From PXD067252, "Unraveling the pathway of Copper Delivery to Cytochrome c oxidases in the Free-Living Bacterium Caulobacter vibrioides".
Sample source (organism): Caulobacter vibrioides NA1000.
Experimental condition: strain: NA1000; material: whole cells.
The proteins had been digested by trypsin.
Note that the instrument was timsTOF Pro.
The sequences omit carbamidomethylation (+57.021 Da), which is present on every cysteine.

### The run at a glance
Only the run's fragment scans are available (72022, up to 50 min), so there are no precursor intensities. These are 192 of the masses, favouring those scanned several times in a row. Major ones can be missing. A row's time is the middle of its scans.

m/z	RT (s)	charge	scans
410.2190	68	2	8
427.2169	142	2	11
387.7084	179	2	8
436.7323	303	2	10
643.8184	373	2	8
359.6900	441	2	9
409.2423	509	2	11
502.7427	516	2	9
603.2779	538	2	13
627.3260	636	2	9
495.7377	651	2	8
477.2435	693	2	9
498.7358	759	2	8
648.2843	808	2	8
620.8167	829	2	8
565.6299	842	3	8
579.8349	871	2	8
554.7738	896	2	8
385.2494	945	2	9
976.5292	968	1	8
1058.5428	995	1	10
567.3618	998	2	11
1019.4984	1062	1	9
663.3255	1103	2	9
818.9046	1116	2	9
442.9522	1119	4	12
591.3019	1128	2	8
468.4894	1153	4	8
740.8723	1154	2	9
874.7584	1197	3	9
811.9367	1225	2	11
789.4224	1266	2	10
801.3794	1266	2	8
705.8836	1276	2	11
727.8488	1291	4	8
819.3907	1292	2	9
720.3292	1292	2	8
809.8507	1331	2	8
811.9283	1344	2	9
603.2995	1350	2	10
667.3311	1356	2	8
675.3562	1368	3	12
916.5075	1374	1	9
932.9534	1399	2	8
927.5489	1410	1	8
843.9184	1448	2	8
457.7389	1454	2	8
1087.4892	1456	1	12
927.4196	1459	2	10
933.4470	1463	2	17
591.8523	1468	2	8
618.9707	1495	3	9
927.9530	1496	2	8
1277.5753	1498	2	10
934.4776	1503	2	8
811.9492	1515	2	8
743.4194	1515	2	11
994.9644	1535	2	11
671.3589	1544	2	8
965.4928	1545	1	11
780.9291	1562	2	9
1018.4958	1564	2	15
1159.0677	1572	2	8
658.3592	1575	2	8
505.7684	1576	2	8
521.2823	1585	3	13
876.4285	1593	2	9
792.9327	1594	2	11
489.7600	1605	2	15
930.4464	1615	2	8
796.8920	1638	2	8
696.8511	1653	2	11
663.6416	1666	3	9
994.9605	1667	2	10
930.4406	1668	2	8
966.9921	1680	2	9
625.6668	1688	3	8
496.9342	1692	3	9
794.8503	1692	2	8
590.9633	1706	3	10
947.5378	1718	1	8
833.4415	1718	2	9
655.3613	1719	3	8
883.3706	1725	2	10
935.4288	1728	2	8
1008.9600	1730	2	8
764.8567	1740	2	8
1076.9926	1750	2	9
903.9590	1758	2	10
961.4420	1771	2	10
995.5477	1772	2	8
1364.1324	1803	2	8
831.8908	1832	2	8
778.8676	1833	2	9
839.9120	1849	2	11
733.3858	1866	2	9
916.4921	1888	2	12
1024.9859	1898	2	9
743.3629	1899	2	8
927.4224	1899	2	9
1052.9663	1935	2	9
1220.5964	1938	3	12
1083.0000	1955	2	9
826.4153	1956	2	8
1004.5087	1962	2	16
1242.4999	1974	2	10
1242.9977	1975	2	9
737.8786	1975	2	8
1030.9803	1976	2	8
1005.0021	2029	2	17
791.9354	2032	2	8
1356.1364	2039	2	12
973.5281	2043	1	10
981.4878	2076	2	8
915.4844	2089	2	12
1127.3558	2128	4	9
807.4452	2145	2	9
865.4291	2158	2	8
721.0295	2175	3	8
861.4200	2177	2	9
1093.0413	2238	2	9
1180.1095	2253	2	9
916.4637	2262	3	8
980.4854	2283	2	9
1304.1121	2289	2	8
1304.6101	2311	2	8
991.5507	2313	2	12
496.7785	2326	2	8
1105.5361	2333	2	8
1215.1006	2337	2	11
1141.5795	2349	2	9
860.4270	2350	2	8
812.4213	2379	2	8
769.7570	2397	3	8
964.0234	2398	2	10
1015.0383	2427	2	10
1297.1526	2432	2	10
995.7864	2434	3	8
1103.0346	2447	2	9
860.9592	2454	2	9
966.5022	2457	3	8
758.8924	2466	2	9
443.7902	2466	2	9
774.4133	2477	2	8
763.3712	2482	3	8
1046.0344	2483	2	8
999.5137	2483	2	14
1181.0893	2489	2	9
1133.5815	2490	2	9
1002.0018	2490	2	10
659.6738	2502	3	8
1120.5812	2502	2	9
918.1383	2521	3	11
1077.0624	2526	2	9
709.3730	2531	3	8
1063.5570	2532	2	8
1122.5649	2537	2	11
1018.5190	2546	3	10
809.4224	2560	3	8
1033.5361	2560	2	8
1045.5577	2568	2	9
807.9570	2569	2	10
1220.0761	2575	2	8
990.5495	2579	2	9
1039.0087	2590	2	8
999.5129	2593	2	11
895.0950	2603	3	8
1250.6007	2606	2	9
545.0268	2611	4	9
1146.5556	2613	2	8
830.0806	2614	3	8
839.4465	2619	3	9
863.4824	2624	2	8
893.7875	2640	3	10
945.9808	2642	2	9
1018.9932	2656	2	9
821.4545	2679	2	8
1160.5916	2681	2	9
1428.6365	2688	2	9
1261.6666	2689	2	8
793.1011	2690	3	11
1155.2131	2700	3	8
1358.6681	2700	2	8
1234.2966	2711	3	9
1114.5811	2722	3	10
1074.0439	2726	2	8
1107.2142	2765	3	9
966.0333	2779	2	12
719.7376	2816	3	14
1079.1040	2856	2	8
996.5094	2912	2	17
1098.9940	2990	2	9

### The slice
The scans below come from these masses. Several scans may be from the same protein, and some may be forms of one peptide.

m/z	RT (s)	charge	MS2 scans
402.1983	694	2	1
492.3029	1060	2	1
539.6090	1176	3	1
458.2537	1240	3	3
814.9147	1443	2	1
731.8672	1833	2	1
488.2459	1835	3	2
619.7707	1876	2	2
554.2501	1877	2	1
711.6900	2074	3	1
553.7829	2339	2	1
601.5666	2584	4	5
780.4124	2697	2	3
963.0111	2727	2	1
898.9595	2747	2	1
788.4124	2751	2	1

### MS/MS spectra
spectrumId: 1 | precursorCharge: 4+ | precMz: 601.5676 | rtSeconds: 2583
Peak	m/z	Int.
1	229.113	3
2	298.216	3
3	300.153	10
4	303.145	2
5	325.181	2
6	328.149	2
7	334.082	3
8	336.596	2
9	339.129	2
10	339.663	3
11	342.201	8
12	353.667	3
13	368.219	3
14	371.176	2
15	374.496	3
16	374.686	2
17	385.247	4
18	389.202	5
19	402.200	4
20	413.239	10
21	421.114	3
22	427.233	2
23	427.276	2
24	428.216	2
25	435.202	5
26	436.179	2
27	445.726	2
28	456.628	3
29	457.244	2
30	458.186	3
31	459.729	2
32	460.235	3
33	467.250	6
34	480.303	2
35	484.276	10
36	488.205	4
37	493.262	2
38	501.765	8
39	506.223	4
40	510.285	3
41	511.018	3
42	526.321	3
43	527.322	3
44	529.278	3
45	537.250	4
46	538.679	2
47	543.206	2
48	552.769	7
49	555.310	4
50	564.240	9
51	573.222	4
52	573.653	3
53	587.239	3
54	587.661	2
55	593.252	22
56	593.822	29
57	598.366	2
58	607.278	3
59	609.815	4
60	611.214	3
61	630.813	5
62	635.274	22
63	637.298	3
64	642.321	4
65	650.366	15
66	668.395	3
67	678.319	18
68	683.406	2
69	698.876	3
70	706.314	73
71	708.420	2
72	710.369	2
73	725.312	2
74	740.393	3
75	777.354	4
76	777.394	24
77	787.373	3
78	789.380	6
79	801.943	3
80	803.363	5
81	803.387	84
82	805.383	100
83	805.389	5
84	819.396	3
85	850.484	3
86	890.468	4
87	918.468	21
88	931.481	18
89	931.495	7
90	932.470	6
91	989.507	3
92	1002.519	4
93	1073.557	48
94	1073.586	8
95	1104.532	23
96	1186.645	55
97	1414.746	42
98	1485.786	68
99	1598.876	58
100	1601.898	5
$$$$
Best hit: YRDEAAVIADLLAAKPLSSEDR
Probability correct: 0.99
Protein: Bifunctional protein PutA (putA, A0A0H3C5Q1)
Peak identities: y4 at 506.223; y5 at 593.252; y7 at 803.387; y7^2 at 402.200; y8 at 931.481; y9 at 1002.519; y9^2 at 501.765; y10 at 1073.557; y11 at 1186.645; y11^2 at 593.822; y12^2 at 650.366; y13 at 1414.746; y14 at 1485.786; y15 at 1598.876; b3 at 435.202; b4 at 564.240; b5 at 635.274; b6 at 706.314; b7 at 805.383; b8 at 918.468; b9 at 989.507; b10 at 1104.532; b10^2 at 552.769; y4-H2O at 488.205; y8-H2O^2 at 457.244; y13-H2O^2 at 698.876; b2-NH3 at 303.145; b7-H2O at 787.373; a6 at 678.319; a8 at 890.468; internal-IAD at 300.153; internal-DLL at 342.201; internal-IADL at 413.239

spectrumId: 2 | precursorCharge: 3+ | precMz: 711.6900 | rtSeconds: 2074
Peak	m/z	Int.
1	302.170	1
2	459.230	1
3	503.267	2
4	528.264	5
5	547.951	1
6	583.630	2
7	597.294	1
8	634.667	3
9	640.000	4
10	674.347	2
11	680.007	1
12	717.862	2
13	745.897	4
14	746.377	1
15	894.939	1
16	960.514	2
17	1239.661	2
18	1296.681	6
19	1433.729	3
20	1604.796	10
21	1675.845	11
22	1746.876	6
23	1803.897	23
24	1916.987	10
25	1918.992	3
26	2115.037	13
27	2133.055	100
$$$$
Best hit: TDLGAQETCRTIVEAEALR
Probability correct: 0.60
Protein: Glutamate synthase [NADPH] large chain (gltB, A0A0H3CDU5), if the peptide is right
Peak identities: y14 at 1675.845; y15 at 1746.876; y16 at 1803.897; y17 at 1916.987; a3 at 302.170; p at 2133.055

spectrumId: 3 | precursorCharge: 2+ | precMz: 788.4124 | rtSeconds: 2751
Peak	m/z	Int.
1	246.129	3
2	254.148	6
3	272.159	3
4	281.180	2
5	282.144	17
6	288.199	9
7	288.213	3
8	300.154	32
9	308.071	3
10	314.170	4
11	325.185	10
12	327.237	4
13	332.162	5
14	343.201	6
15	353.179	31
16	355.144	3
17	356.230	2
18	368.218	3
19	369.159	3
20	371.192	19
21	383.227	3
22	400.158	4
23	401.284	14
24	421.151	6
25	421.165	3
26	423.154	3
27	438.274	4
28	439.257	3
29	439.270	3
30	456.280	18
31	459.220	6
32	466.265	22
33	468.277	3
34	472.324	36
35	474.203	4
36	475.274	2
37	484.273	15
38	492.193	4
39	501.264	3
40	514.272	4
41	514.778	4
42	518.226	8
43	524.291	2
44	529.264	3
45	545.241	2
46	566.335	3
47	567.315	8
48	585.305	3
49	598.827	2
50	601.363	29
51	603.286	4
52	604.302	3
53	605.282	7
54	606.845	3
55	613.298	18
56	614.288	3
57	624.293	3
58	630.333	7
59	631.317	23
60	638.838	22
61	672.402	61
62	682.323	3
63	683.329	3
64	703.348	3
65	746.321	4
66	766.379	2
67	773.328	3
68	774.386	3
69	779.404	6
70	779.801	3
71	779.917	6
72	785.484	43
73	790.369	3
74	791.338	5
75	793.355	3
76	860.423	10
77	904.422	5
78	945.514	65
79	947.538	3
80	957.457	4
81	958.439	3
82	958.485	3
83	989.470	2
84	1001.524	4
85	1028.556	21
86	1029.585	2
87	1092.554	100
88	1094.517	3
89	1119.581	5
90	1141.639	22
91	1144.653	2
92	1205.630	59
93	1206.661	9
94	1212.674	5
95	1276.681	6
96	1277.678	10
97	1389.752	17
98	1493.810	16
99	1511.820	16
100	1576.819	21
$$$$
Best hit: EGLALM[Oxidation]CLAEALLR
Probability correct: 0.99
Protein: Bifunctional protein PutA (putA, A0A0H3C5Q1)
Peak identities: y2 at 288.199; y3 at 401.284; y4 at 472.324; y5 at 601.363; y6 at 672.402; y7 at 785.484; y8 at 945.514; y9 at 1092.554; y10 at 1205.630; y11 at 1276.681; y11^2 at 638.838; y12 at 1389.752; b3 at 300.154; b4 at 371.192; b5 at 484.273; b6 at 631.317; b7 at 791.338; b8 at 904.422; y9-CH4SO at 1028.556; y10-CH4SO at 1141.639; y11-CH4SO at 1212.674; y11-NH3^2 at 630.333; b3-H2O at 282.144; b4-H2O at 353.179; b5-H2O at 466.265; b6-CH4SO at 567.315; b6-H2O at 613.298; b7-H2O at 773.328; b9-H2O at 957.457; a3 at 272.159; a5 at 456.280; p-H2O^2 at 779.404; internal-M[Oxidation]C at 308.071; internal-LAE at 314.170; internal-ALM[Oxidation] at 332.162; internal-CLAE at 474.203; internal-ALM[Oxidation]C at 492.193

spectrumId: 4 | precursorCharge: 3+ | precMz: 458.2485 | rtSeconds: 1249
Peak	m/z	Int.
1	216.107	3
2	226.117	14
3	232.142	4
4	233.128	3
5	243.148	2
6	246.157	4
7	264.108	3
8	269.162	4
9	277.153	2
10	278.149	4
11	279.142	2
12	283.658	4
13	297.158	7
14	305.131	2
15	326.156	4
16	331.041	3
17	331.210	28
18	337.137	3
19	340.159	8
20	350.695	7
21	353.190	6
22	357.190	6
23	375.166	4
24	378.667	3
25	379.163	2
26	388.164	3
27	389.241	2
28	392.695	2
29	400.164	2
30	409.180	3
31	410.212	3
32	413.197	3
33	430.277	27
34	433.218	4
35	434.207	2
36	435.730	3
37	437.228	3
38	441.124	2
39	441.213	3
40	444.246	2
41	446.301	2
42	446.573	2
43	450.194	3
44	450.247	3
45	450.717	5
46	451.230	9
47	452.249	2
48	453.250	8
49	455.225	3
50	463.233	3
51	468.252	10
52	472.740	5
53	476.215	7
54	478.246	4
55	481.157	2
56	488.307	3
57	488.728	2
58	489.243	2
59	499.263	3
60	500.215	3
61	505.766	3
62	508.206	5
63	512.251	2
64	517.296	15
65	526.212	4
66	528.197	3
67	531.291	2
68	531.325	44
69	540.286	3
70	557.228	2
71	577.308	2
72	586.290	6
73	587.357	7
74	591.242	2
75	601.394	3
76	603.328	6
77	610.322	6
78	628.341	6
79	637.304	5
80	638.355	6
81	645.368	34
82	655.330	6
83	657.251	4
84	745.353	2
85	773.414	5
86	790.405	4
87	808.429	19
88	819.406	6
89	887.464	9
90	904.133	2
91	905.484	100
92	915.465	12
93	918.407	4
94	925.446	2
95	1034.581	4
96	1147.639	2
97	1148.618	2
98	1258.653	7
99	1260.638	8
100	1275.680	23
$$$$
Best hit: PGANKPYNTVVGR
Probability correct: 0.99
Protein: Glutamate synthase [NADPH] large chain (gltB, A0A0H3CDU5)
Peak identities: y2 at 232.142; y3 at 331.210; y4 at 430.277; y5 at 531.325; y6 at 645.368; y7 at 808.429; y8 at 905.484; y8^2 at 453.250; y9^2 at 517.296; y10 at 1147.639; y12 at 1275.680; y12^2 at 638.355; b3 at 226.117; b4 at 340.159; b5 at 468.252; y6-NH3 at 628.341; y8-H2O at 887.464; y8-H2O^2 at 444.246; y12-NH3 at 1258.653; b5-H2O at 450.247; b5-NH3 at 451.230; b8-NH3^2 at 413.197; b9-H2O at 925.446; b9-H2O^2 at 463.233; p-H2O^3 at 452.249; internal-PYN at 375.166; internal-YNT at 379.163; internal-PYNT at 476.215

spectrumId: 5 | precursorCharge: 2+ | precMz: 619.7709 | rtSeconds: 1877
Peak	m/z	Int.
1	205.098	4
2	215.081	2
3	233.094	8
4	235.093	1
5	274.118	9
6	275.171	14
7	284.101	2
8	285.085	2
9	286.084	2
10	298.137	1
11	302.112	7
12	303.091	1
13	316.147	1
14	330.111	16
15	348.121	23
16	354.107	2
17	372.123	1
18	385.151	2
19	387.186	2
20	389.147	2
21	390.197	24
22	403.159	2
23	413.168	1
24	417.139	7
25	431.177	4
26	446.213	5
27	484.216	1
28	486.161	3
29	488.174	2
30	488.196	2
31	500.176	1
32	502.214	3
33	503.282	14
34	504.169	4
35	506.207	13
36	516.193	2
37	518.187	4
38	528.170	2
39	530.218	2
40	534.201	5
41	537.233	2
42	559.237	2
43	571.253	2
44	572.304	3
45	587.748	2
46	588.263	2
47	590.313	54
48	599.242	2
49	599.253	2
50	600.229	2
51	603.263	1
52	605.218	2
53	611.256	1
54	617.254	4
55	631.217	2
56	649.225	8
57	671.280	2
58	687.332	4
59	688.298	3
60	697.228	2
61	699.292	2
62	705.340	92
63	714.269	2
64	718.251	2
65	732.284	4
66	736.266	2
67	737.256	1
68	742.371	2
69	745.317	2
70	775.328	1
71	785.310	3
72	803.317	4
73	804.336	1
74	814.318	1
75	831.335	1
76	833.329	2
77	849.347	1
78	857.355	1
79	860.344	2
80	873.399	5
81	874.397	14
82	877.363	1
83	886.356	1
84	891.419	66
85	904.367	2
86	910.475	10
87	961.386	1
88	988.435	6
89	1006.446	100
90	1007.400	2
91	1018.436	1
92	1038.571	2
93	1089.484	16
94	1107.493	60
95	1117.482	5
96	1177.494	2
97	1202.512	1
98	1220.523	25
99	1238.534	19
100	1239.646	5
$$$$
Best hit: MTDWDSLDAGK
Probability correct: 0.99
Protein: Bifunctional protein PutA (putA, A0A0H3C5Q1)
Peak identities: y3 at 275.171; y4 at 390.197; y5 at 503.282; y6 at 590.313; y7 at 705.340; y8 at 891.419; y8^2 at 446.213; y9 at 1006.446; y10 at 1107.493; b2 at 233.094; b3 at 348.121; b4 at 534.201; b5 at 649.225; b6 at 736.266; b7 at 849.347; y6-H2O at 572.304; y7-H2O at 687.332; y8-NH3 at 874.397; y9-H2O at 988.435; y10-H2O at 1089.484; b3-H2O at 330.111; b4-H2O at 516.193; b5-H2O at 631.217; b6-H2O at 718.251; b7-H2O at 831.335; a2 at 205.098; a4 at 506.207; p-NH3^2 at 611.256; p at 1238.534; internal-DW-CO at 274.118; internal-DSL-H2O at 298.137; internal-DW at 302.112; internal-DSL at 316.147; internal-TDW-H2O at 385.151; internal-SLDA at 387.186; internal-WDS at 389.147; internal-TDW at 403.159; internal-DWD at 417.139; internal-DSLD at 431.177; internal-DWDS at 504.169; internal-TDWD at 518.187

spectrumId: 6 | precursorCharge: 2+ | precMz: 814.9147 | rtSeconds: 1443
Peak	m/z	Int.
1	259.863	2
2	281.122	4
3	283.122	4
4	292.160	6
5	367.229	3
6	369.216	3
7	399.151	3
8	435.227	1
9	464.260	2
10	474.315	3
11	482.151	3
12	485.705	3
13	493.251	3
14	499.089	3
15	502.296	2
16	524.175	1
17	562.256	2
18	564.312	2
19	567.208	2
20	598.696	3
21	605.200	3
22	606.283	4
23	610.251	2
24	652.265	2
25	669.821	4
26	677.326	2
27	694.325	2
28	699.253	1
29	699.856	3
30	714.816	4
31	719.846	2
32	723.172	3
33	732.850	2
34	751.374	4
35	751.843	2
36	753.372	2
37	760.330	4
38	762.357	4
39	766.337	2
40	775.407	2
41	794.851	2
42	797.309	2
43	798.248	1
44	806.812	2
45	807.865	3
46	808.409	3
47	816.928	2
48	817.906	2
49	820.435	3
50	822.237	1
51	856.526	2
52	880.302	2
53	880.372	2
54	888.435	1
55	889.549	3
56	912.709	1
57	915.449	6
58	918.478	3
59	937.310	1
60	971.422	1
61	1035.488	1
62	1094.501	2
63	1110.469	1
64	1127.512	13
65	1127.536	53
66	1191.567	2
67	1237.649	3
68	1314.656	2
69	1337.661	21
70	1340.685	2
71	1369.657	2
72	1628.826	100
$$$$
Best hit: no confident match

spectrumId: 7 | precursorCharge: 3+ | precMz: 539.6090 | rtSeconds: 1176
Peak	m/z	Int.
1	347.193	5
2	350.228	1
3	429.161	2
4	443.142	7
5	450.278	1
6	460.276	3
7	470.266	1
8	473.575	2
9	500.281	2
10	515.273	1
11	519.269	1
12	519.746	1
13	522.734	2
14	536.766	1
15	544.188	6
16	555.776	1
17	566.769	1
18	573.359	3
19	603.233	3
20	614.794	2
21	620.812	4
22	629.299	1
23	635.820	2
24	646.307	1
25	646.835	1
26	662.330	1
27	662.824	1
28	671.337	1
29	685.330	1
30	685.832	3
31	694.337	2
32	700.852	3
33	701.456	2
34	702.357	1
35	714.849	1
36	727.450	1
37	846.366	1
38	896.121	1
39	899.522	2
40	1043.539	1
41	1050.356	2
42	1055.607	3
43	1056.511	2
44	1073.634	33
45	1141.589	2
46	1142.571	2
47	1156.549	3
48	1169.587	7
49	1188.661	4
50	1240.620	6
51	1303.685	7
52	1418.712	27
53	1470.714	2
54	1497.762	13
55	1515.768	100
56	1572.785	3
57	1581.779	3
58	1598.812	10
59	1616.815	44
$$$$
Best hit: TPDDDTRDKLIAEK
Probability correct: 0.99
Protein: Bifunctional protein PutA (putA, A0A0H3C5Q1)
Peak identities: y3 at 347.193; y4 at 460.276; y5 at 573.359; y6 at 701.456; y9 at 1073.634; y10 at 1188.661; y11 at 1303.685; y12 at 1418.712; y12^3 at 473.575; y13 at 1515.768; b4 at 429.161; b5 at 544.188; b9^2 at 522.734; b11^2 at 635.820; b12^2 at 671.337; b13 at 1470.714; y12-H2O^2 at 700.852; y13-H2O at 1497.762; b12-H2O^2 at 662.330; b12-NH3^2 at 662.824; p at 1616.815; internal-PDDD at 443.142

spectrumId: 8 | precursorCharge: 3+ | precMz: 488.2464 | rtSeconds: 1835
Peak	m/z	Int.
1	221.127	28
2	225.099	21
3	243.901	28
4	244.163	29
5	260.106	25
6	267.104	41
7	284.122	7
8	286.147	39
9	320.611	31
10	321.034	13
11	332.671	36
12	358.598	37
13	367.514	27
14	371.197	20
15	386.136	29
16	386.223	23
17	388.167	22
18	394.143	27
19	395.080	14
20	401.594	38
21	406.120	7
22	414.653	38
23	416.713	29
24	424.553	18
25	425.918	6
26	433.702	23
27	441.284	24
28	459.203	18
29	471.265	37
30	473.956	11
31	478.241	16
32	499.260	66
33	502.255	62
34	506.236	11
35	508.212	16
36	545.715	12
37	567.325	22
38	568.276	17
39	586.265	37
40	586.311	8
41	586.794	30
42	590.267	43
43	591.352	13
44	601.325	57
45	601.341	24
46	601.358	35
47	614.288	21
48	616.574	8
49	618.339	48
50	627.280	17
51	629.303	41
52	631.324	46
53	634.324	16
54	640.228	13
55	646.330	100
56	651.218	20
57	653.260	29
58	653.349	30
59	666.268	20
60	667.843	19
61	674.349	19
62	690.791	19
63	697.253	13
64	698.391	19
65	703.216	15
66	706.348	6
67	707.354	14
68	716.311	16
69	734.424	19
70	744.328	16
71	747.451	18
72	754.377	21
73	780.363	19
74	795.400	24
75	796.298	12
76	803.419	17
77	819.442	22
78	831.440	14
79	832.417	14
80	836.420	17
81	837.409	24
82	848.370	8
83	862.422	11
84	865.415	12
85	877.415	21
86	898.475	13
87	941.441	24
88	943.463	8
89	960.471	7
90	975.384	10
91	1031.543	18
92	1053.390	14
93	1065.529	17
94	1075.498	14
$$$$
Best hit: VRDQFWQVCPK
Probability correct: 0.99
Protein: Glutamate synthase [NADPH] large chain (gltB, A0A0H3CDU5)
Peak identities: y2 at 244.163; y5 at 631.324; b3 at 371.197; b4 at 499.260; b5 at 646.330; b6 at 832.417; b6^2 at 416.713; b7 at 960.471; y5-NH3 at 614.288; y8-NH3 at 1075.498; b5-NH3 at 629.303; a4 at 471.265; a5 at 618.339

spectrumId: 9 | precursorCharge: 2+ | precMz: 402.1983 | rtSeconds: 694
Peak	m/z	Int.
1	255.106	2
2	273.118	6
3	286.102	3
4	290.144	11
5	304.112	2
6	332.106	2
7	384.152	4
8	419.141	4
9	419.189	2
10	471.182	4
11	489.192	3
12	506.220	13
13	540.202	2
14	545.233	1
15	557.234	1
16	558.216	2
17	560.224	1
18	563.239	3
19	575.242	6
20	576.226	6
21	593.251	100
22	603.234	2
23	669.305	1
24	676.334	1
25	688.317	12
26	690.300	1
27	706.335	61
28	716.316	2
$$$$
Best hit: PLSSEDR
Probability correct: 0.99
Protein: Bifunctional protein PutA (putA, A0A0H3C5Q1)
Peak identities: y2 at 290.144; y3 at 419.189; y4 at 506.220; y5 at 593.251; y6 at 706.335; y2-NH3 at 273.118; y4-NH3 at 489.192; y5-H2O at 575.242; y5-NH3 at 576.226; internal-SSE-H2O at 286.102; internal-SSE at 304.112; internal-SED at 332.106; internal-SSED at 419.141

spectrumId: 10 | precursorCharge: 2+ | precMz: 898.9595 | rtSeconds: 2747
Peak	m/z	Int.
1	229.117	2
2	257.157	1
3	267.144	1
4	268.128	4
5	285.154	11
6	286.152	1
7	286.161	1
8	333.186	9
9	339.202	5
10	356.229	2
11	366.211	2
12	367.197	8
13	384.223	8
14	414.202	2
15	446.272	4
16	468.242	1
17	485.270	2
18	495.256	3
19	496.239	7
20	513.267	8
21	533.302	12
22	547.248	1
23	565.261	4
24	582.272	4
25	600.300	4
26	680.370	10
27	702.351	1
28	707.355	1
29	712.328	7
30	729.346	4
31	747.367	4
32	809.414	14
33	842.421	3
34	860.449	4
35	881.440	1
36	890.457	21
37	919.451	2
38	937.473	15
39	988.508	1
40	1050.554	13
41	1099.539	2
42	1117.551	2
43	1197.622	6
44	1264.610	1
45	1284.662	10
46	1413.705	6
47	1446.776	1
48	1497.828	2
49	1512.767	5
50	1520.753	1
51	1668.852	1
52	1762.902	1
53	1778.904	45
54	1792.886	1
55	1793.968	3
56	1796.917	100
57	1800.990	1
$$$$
Best hit: QGVVESFLQEFSLGTR
Probability correct: 0.99
Protein: Bifunctional protein PutA (putA, A0A0H3C5Q1)
Peak identities: y3 at 333.186; y4 at 446.272; y5 at 533.302; y6 at 680.370; y7 at 809.414; y8 at 937.473; y9 at 1050.554; y10 at 1197.622; y11 at 1284.662; y12 at 1413.705; y12^2 at 707.355; y13 at 1512.767; y15 at 1668.852; b3 at 285.154; b4 at 384.223; b5 at 513.267; b6 at 600.300; b7 at 747.367; b8 at 860.449; b9 at 988.508; b10 at 1117.551; b11 at 1264.610; y8-H2O at 919.451; b3-H2O at 267.144; b3-NH3 at 268.128; b4-H2O at 366.211; b4-NH3 at 367.197; b5-H2O at 495.256; b5-NH3 at 496.239; b7-H2O at 729.346; b10-H2O at 1099.539; a3 at 257.157; a4 at 356.229; a5 at 485.270; p-NH3^2 at 890.457; p at 1796.917; internal-VE at 229.117

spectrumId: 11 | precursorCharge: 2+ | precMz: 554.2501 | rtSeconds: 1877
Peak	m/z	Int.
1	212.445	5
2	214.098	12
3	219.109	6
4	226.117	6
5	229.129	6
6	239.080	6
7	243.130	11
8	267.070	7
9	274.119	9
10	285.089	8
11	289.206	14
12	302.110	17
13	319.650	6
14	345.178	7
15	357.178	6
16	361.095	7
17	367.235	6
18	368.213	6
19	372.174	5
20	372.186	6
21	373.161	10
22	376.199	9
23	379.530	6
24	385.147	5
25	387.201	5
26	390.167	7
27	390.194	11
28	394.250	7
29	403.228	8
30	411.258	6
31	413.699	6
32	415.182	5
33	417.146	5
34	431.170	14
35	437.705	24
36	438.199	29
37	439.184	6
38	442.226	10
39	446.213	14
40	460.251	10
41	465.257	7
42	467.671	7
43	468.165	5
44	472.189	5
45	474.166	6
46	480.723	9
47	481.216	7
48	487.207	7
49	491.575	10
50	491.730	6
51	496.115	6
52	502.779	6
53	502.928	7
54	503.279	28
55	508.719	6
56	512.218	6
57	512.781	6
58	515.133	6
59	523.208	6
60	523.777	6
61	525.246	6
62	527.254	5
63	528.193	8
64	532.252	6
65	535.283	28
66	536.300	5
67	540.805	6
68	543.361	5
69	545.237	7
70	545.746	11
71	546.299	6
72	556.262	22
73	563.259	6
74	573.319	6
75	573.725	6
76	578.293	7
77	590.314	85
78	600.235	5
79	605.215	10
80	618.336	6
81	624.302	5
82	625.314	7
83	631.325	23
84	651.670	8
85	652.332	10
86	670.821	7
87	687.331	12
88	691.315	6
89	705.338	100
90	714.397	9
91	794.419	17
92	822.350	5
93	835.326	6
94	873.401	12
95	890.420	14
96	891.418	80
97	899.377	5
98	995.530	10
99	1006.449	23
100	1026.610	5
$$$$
Compared with scan 5, this peptide measures about 131.04 Da lighter. Recurring here: that scan's y4, y5, y6, y7, y8, y8^2 and y9. Moved by the same mass: scan 5's b6 to 605.215 (b5 here).
Best hit: TDWDSLDAGK
Probability correct: 0.99
Protein: Bifunctional protein PutA (putA, A0A0H3C5Q1)
Peak identities: y4 at 390.194; y5 at 503.279; y6 at 590.314; y7 at 705.338; y8 at 891.418; y8^2 at 446.213; y9 at 1006.449; b5 at 605.215; y4-H2O at 372.186; y7-H2O at 687.331; y8-H2O at 873.401; y8-NH3^2 at 437.705; b3-H2O at 385.147; p-H2O^2 at 545.237; p-NH3^2 at 545.746; internal-LDAG at 357.178

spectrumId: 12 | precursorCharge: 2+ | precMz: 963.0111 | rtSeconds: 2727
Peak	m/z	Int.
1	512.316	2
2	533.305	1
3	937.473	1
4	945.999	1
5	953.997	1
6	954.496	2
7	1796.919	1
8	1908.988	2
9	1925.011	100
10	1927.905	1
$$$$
Relative to scan 10, the neutral mass is about 128.10 Da heavier. The peaks in common include that scan's y5 and y8. Shifted by that mass: that scan's b4 to 512.316 (b5 here), y15 to 1796.919 (y16 here).
Best hit: KQGVVESFLQEFSLGTR
Probability correct: 0.90
Protein: Bifunctional protein PutA (putA, A0A0H3C5Q1)
Peak identities: y5 at 533.305; y8 at 937.473; y16 at 1796.919; b5 at 512.316; p-H2O^2 at 953.997; p-NH3^2 at 954.496; p at 1925.011

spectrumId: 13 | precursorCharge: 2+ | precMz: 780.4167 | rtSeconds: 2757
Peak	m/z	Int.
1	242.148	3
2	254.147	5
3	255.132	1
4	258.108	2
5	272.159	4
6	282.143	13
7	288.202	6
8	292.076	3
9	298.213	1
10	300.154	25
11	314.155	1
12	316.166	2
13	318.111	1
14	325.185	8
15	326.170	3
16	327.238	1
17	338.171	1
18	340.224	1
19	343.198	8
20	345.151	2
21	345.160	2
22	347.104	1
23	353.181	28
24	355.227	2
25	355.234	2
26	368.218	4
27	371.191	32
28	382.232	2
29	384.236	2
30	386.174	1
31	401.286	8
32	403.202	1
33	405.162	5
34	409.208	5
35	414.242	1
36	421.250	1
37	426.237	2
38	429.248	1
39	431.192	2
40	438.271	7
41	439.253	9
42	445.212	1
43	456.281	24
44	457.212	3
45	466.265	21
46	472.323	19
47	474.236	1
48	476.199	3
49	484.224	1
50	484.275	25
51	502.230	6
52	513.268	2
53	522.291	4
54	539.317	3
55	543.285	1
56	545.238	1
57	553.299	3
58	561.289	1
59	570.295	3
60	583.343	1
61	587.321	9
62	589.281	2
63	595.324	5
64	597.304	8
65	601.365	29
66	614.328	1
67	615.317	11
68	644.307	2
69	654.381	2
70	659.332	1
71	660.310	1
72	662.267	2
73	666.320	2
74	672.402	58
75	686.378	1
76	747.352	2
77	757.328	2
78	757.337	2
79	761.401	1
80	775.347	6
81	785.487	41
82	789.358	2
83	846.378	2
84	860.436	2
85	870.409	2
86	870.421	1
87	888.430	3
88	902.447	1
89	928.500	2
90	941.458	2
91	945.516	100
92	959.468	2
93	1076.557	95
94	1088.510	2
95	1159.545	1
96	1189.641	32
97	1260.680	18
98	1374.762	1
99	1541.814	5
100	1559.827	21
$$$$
Against scan 3, the neutral mass is about 15.99 Da lighter. Recurring here: that scan's b5, y2, y3, y4, y5, y6, y7 and y8. Shifted by that mass: scan 3's b6 to 615.317, b7 to 775.347, b8 to 888.430, y9 to 1076.557, y10 to 1189.641.
Best hit: EGLALMCLAEALLR
Probability correct: 0.99
Protein: Bifunctional protein PutA (putA, A0A0H3C5Q1)
Peak identities: y2 at 288.202; y3 at 401.286; y4 at 472.323; y5 at 601.365; y6 at 672.402; y7 at 785.487; y8 at 945.516; y9 at 1076.557; y10 at 1189.641; y10^2 at 595.324; y11 at 1260.680; b3 at 300.154; b4 at 371.191; b5 at 484.275; b6 at 615.317; b7 at 775.347; b8 at 888.430; b9 at 959.468; b10 at 1088.510; b11 at 1159.545; b3-H2O at 282.143; b4-H2O at 353.181; b5-H2O at 466.265; b6-H2O at 597.304; b7-H2O at 757.337; b8-H2O at 870.421; b9-H2O at 941.458; a3 at 272.159; a4 at 343.198; a5 at 456.281; a6 at 587.321; a7 at 747.352; a8 at 860.436; p at 1559.827; internal-GLA at 242.148; internal-MC at 292.076; internal-LAL at 298.213; internal-ALM at 316.166; internal-CLA at 345.160; internal-GLAL at 355.234; internal-LMC at 405.162; internal-ALMC at 476.199

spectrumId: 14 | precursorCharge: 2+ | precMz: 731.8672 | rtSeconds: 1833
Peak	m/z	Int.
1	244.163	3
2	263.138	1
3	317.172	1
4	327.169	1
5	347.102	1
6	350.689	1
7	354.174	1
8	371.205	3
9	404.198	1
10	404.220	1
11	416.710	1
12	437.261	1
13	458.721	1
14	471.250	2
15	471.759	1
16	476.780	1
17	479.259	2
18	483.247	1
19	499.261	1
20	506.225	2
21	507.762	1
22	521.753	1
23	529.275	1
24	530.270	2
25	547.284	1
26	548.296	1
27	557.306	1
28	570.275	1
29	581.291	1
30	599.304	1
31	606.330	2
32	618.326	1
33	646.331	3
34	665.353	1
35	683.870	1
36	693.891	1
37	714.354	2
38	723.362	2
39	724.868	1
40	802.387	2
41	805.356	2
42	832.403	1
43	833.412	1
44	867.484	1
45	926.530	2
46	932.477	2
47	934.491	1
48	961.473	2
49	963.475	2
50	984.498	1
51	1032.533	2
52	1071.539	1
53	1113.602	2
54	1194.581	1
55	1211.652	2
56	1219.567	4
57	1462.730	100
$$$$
The same neutral mass as scan 8, at another charge and at about the same time. Shared peaks include scan 8's b3, b4, b5, b6, b6^2 and y2.
Best hit: VRDQFWQVCPK
Probability correct: 0.90
Protein: Glutamate synthase [NADPH] large chain (gltB, A0A0H3CDU5)
Peak identities: y2 at 244.163; y3 at 404.198; b3 at 371.205; b4 at 499.261; b5 at 646.331; b6 at 832.403; b6^2 at 416.710; b8^2 at 530.270; b9 at 1219.567; b3-NH3 at 354.174; b8-NH3^2 at 521.753; p-NH3^2 at 723.362; p at 1462.730

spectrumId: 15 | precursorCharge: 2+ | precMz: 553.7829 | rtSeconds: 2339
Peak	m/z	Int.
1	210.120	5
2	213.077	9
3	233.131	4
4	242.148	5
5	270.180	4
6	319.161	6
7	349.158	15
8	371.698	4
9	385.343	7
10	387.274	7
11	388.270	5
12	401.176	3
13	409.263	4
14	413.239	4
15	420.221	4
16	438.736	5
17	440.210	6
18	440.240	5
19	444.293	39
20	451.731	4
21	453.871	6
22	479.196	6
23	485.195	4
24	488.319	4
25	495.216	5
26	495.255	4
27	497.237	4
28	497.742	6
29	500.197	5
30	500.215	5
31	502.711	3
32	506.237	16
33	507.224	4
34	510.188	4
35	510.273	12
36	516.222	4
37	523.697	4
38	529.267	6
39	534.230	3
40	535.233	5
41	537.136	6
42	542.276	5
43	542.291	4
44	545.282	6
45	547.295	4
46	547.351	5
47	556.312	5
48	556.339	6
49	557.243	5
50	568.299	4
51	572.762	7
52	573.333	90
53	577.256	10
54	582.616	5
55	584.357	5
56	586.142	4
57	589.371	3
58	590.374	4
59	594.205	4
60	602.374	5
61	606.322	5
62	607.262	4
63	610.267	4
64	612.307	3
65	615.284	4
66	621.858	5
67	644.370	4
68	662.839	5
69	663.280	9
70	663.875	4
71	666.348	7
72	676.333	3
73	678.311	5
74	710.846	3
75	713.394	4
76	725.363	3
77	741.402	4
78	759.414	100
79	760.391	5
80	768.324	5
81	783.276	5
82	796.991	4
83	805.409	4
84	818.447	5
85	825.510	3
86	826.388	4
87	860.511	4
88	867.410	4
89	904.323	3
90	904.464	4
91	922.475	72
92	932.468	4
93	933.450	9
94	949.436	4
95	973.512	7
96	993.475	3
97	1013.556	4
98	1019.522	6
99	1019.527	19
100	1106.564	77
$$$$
Best hit: SPYWEGVLR
Probability correct: 0.99
Protein: Glutamate synthase [NADPH] large chain (gltB, A0A0H3CDU5)
Peak identities: y3 at 387.274; y4 at 444.293; y5 at 573.333; y6 at 759.414; y7 at 922.475; y8 at 1019.527; y8^2 at 510.273; b4 at 534.230; b5 at 663.280; b8 at 932.468; y5-NH3 at 556.312; y6-H2O at 741.402; y6-NH3^2 at 371.698; y7-H2O at 904.464; b4-H2O at 516.222; a4 at 506.237; p-NH3^2 at 545.282; p at 1106.564; internal-GVL at 270.180; internal-YWE at 479.196

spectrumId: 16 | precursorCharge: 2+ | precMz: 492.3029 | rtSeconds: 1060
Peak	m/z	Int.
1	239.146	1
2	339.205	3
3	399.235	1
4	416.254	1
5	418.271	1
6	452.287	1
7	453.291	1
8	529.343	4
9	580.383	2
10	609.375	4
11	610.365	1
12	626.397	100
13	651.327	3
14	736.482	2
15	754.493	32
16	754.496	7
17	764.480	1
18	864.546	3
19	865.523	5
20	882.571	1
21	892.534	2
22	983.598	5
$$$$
Best hit: TQKPIQLR
Probability correct: 0.99
Protein: Glutamate synthase [NADPH] large chain (gltB, A0A0H3CDU5)
Peak identities: y3 at 416.254; y4 at 529.343; y5 at 626.397; y6 at 754.493; y3-NH3 at 399.235; y5-NH3 at 609.375; y7-NH3 at 865.523; p at 983.598; internal-PIQ at 339.205; internal-PIQL at 452.287

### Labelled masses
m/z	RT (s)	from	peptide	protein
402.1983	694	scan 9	PLSSEDR	putA
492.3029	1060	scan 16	TQKPIQLR	gltB
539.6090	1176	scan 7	TPDDDTRDKLIAEK	putA
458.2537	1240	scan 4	PGANKPYNTVVGR	gltB
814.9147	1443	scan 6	no label	-
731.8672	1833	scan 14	VRDQFWQVCPK	gltB
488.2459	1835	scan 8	VRDQFWQVCPK	gltB
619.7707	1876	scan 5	MTDWDSLDAGK	putA
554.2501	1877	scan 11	TDWDSLDAGK	putA
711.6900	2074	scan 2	TDLGAQETCRTIVEAEALR (uncertain)	gltB, if the peptide is right
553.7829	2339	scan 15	SPYWEGVLR	gltB
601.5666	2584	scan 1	YRDEAAVIADLLAAKPLSSEDR	putA
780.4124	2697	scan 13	EGLALMCLAEALLR	putA
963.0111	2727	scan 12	KQGVVESFLQEFSLGTR	putA
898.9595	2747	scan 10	QGVVESFLQEFSLGTR	putA
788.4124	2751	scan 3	EGLALM[Oxidation]CLAEALLR	putA

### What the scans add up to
- Scans 1, 3, 5, 7, 9, 10, 11, 12 and 13: 8 peptides of Bifunctional protein PutA (putA, A0A0H3C5Q1). These scans cover residues 1-33 and 53-97 of its 1029 residues.
- Scans 4, 8, 14, 15 and 16: 4 peptides of Glutamate synthase [NADPH] large chain (gltB, A0A0H3CDU5). These scans cover residues 848-855, 1221-1233, 1445-1453 and 1478-1488 of its 1508 residues. Scan 2 may belong here too.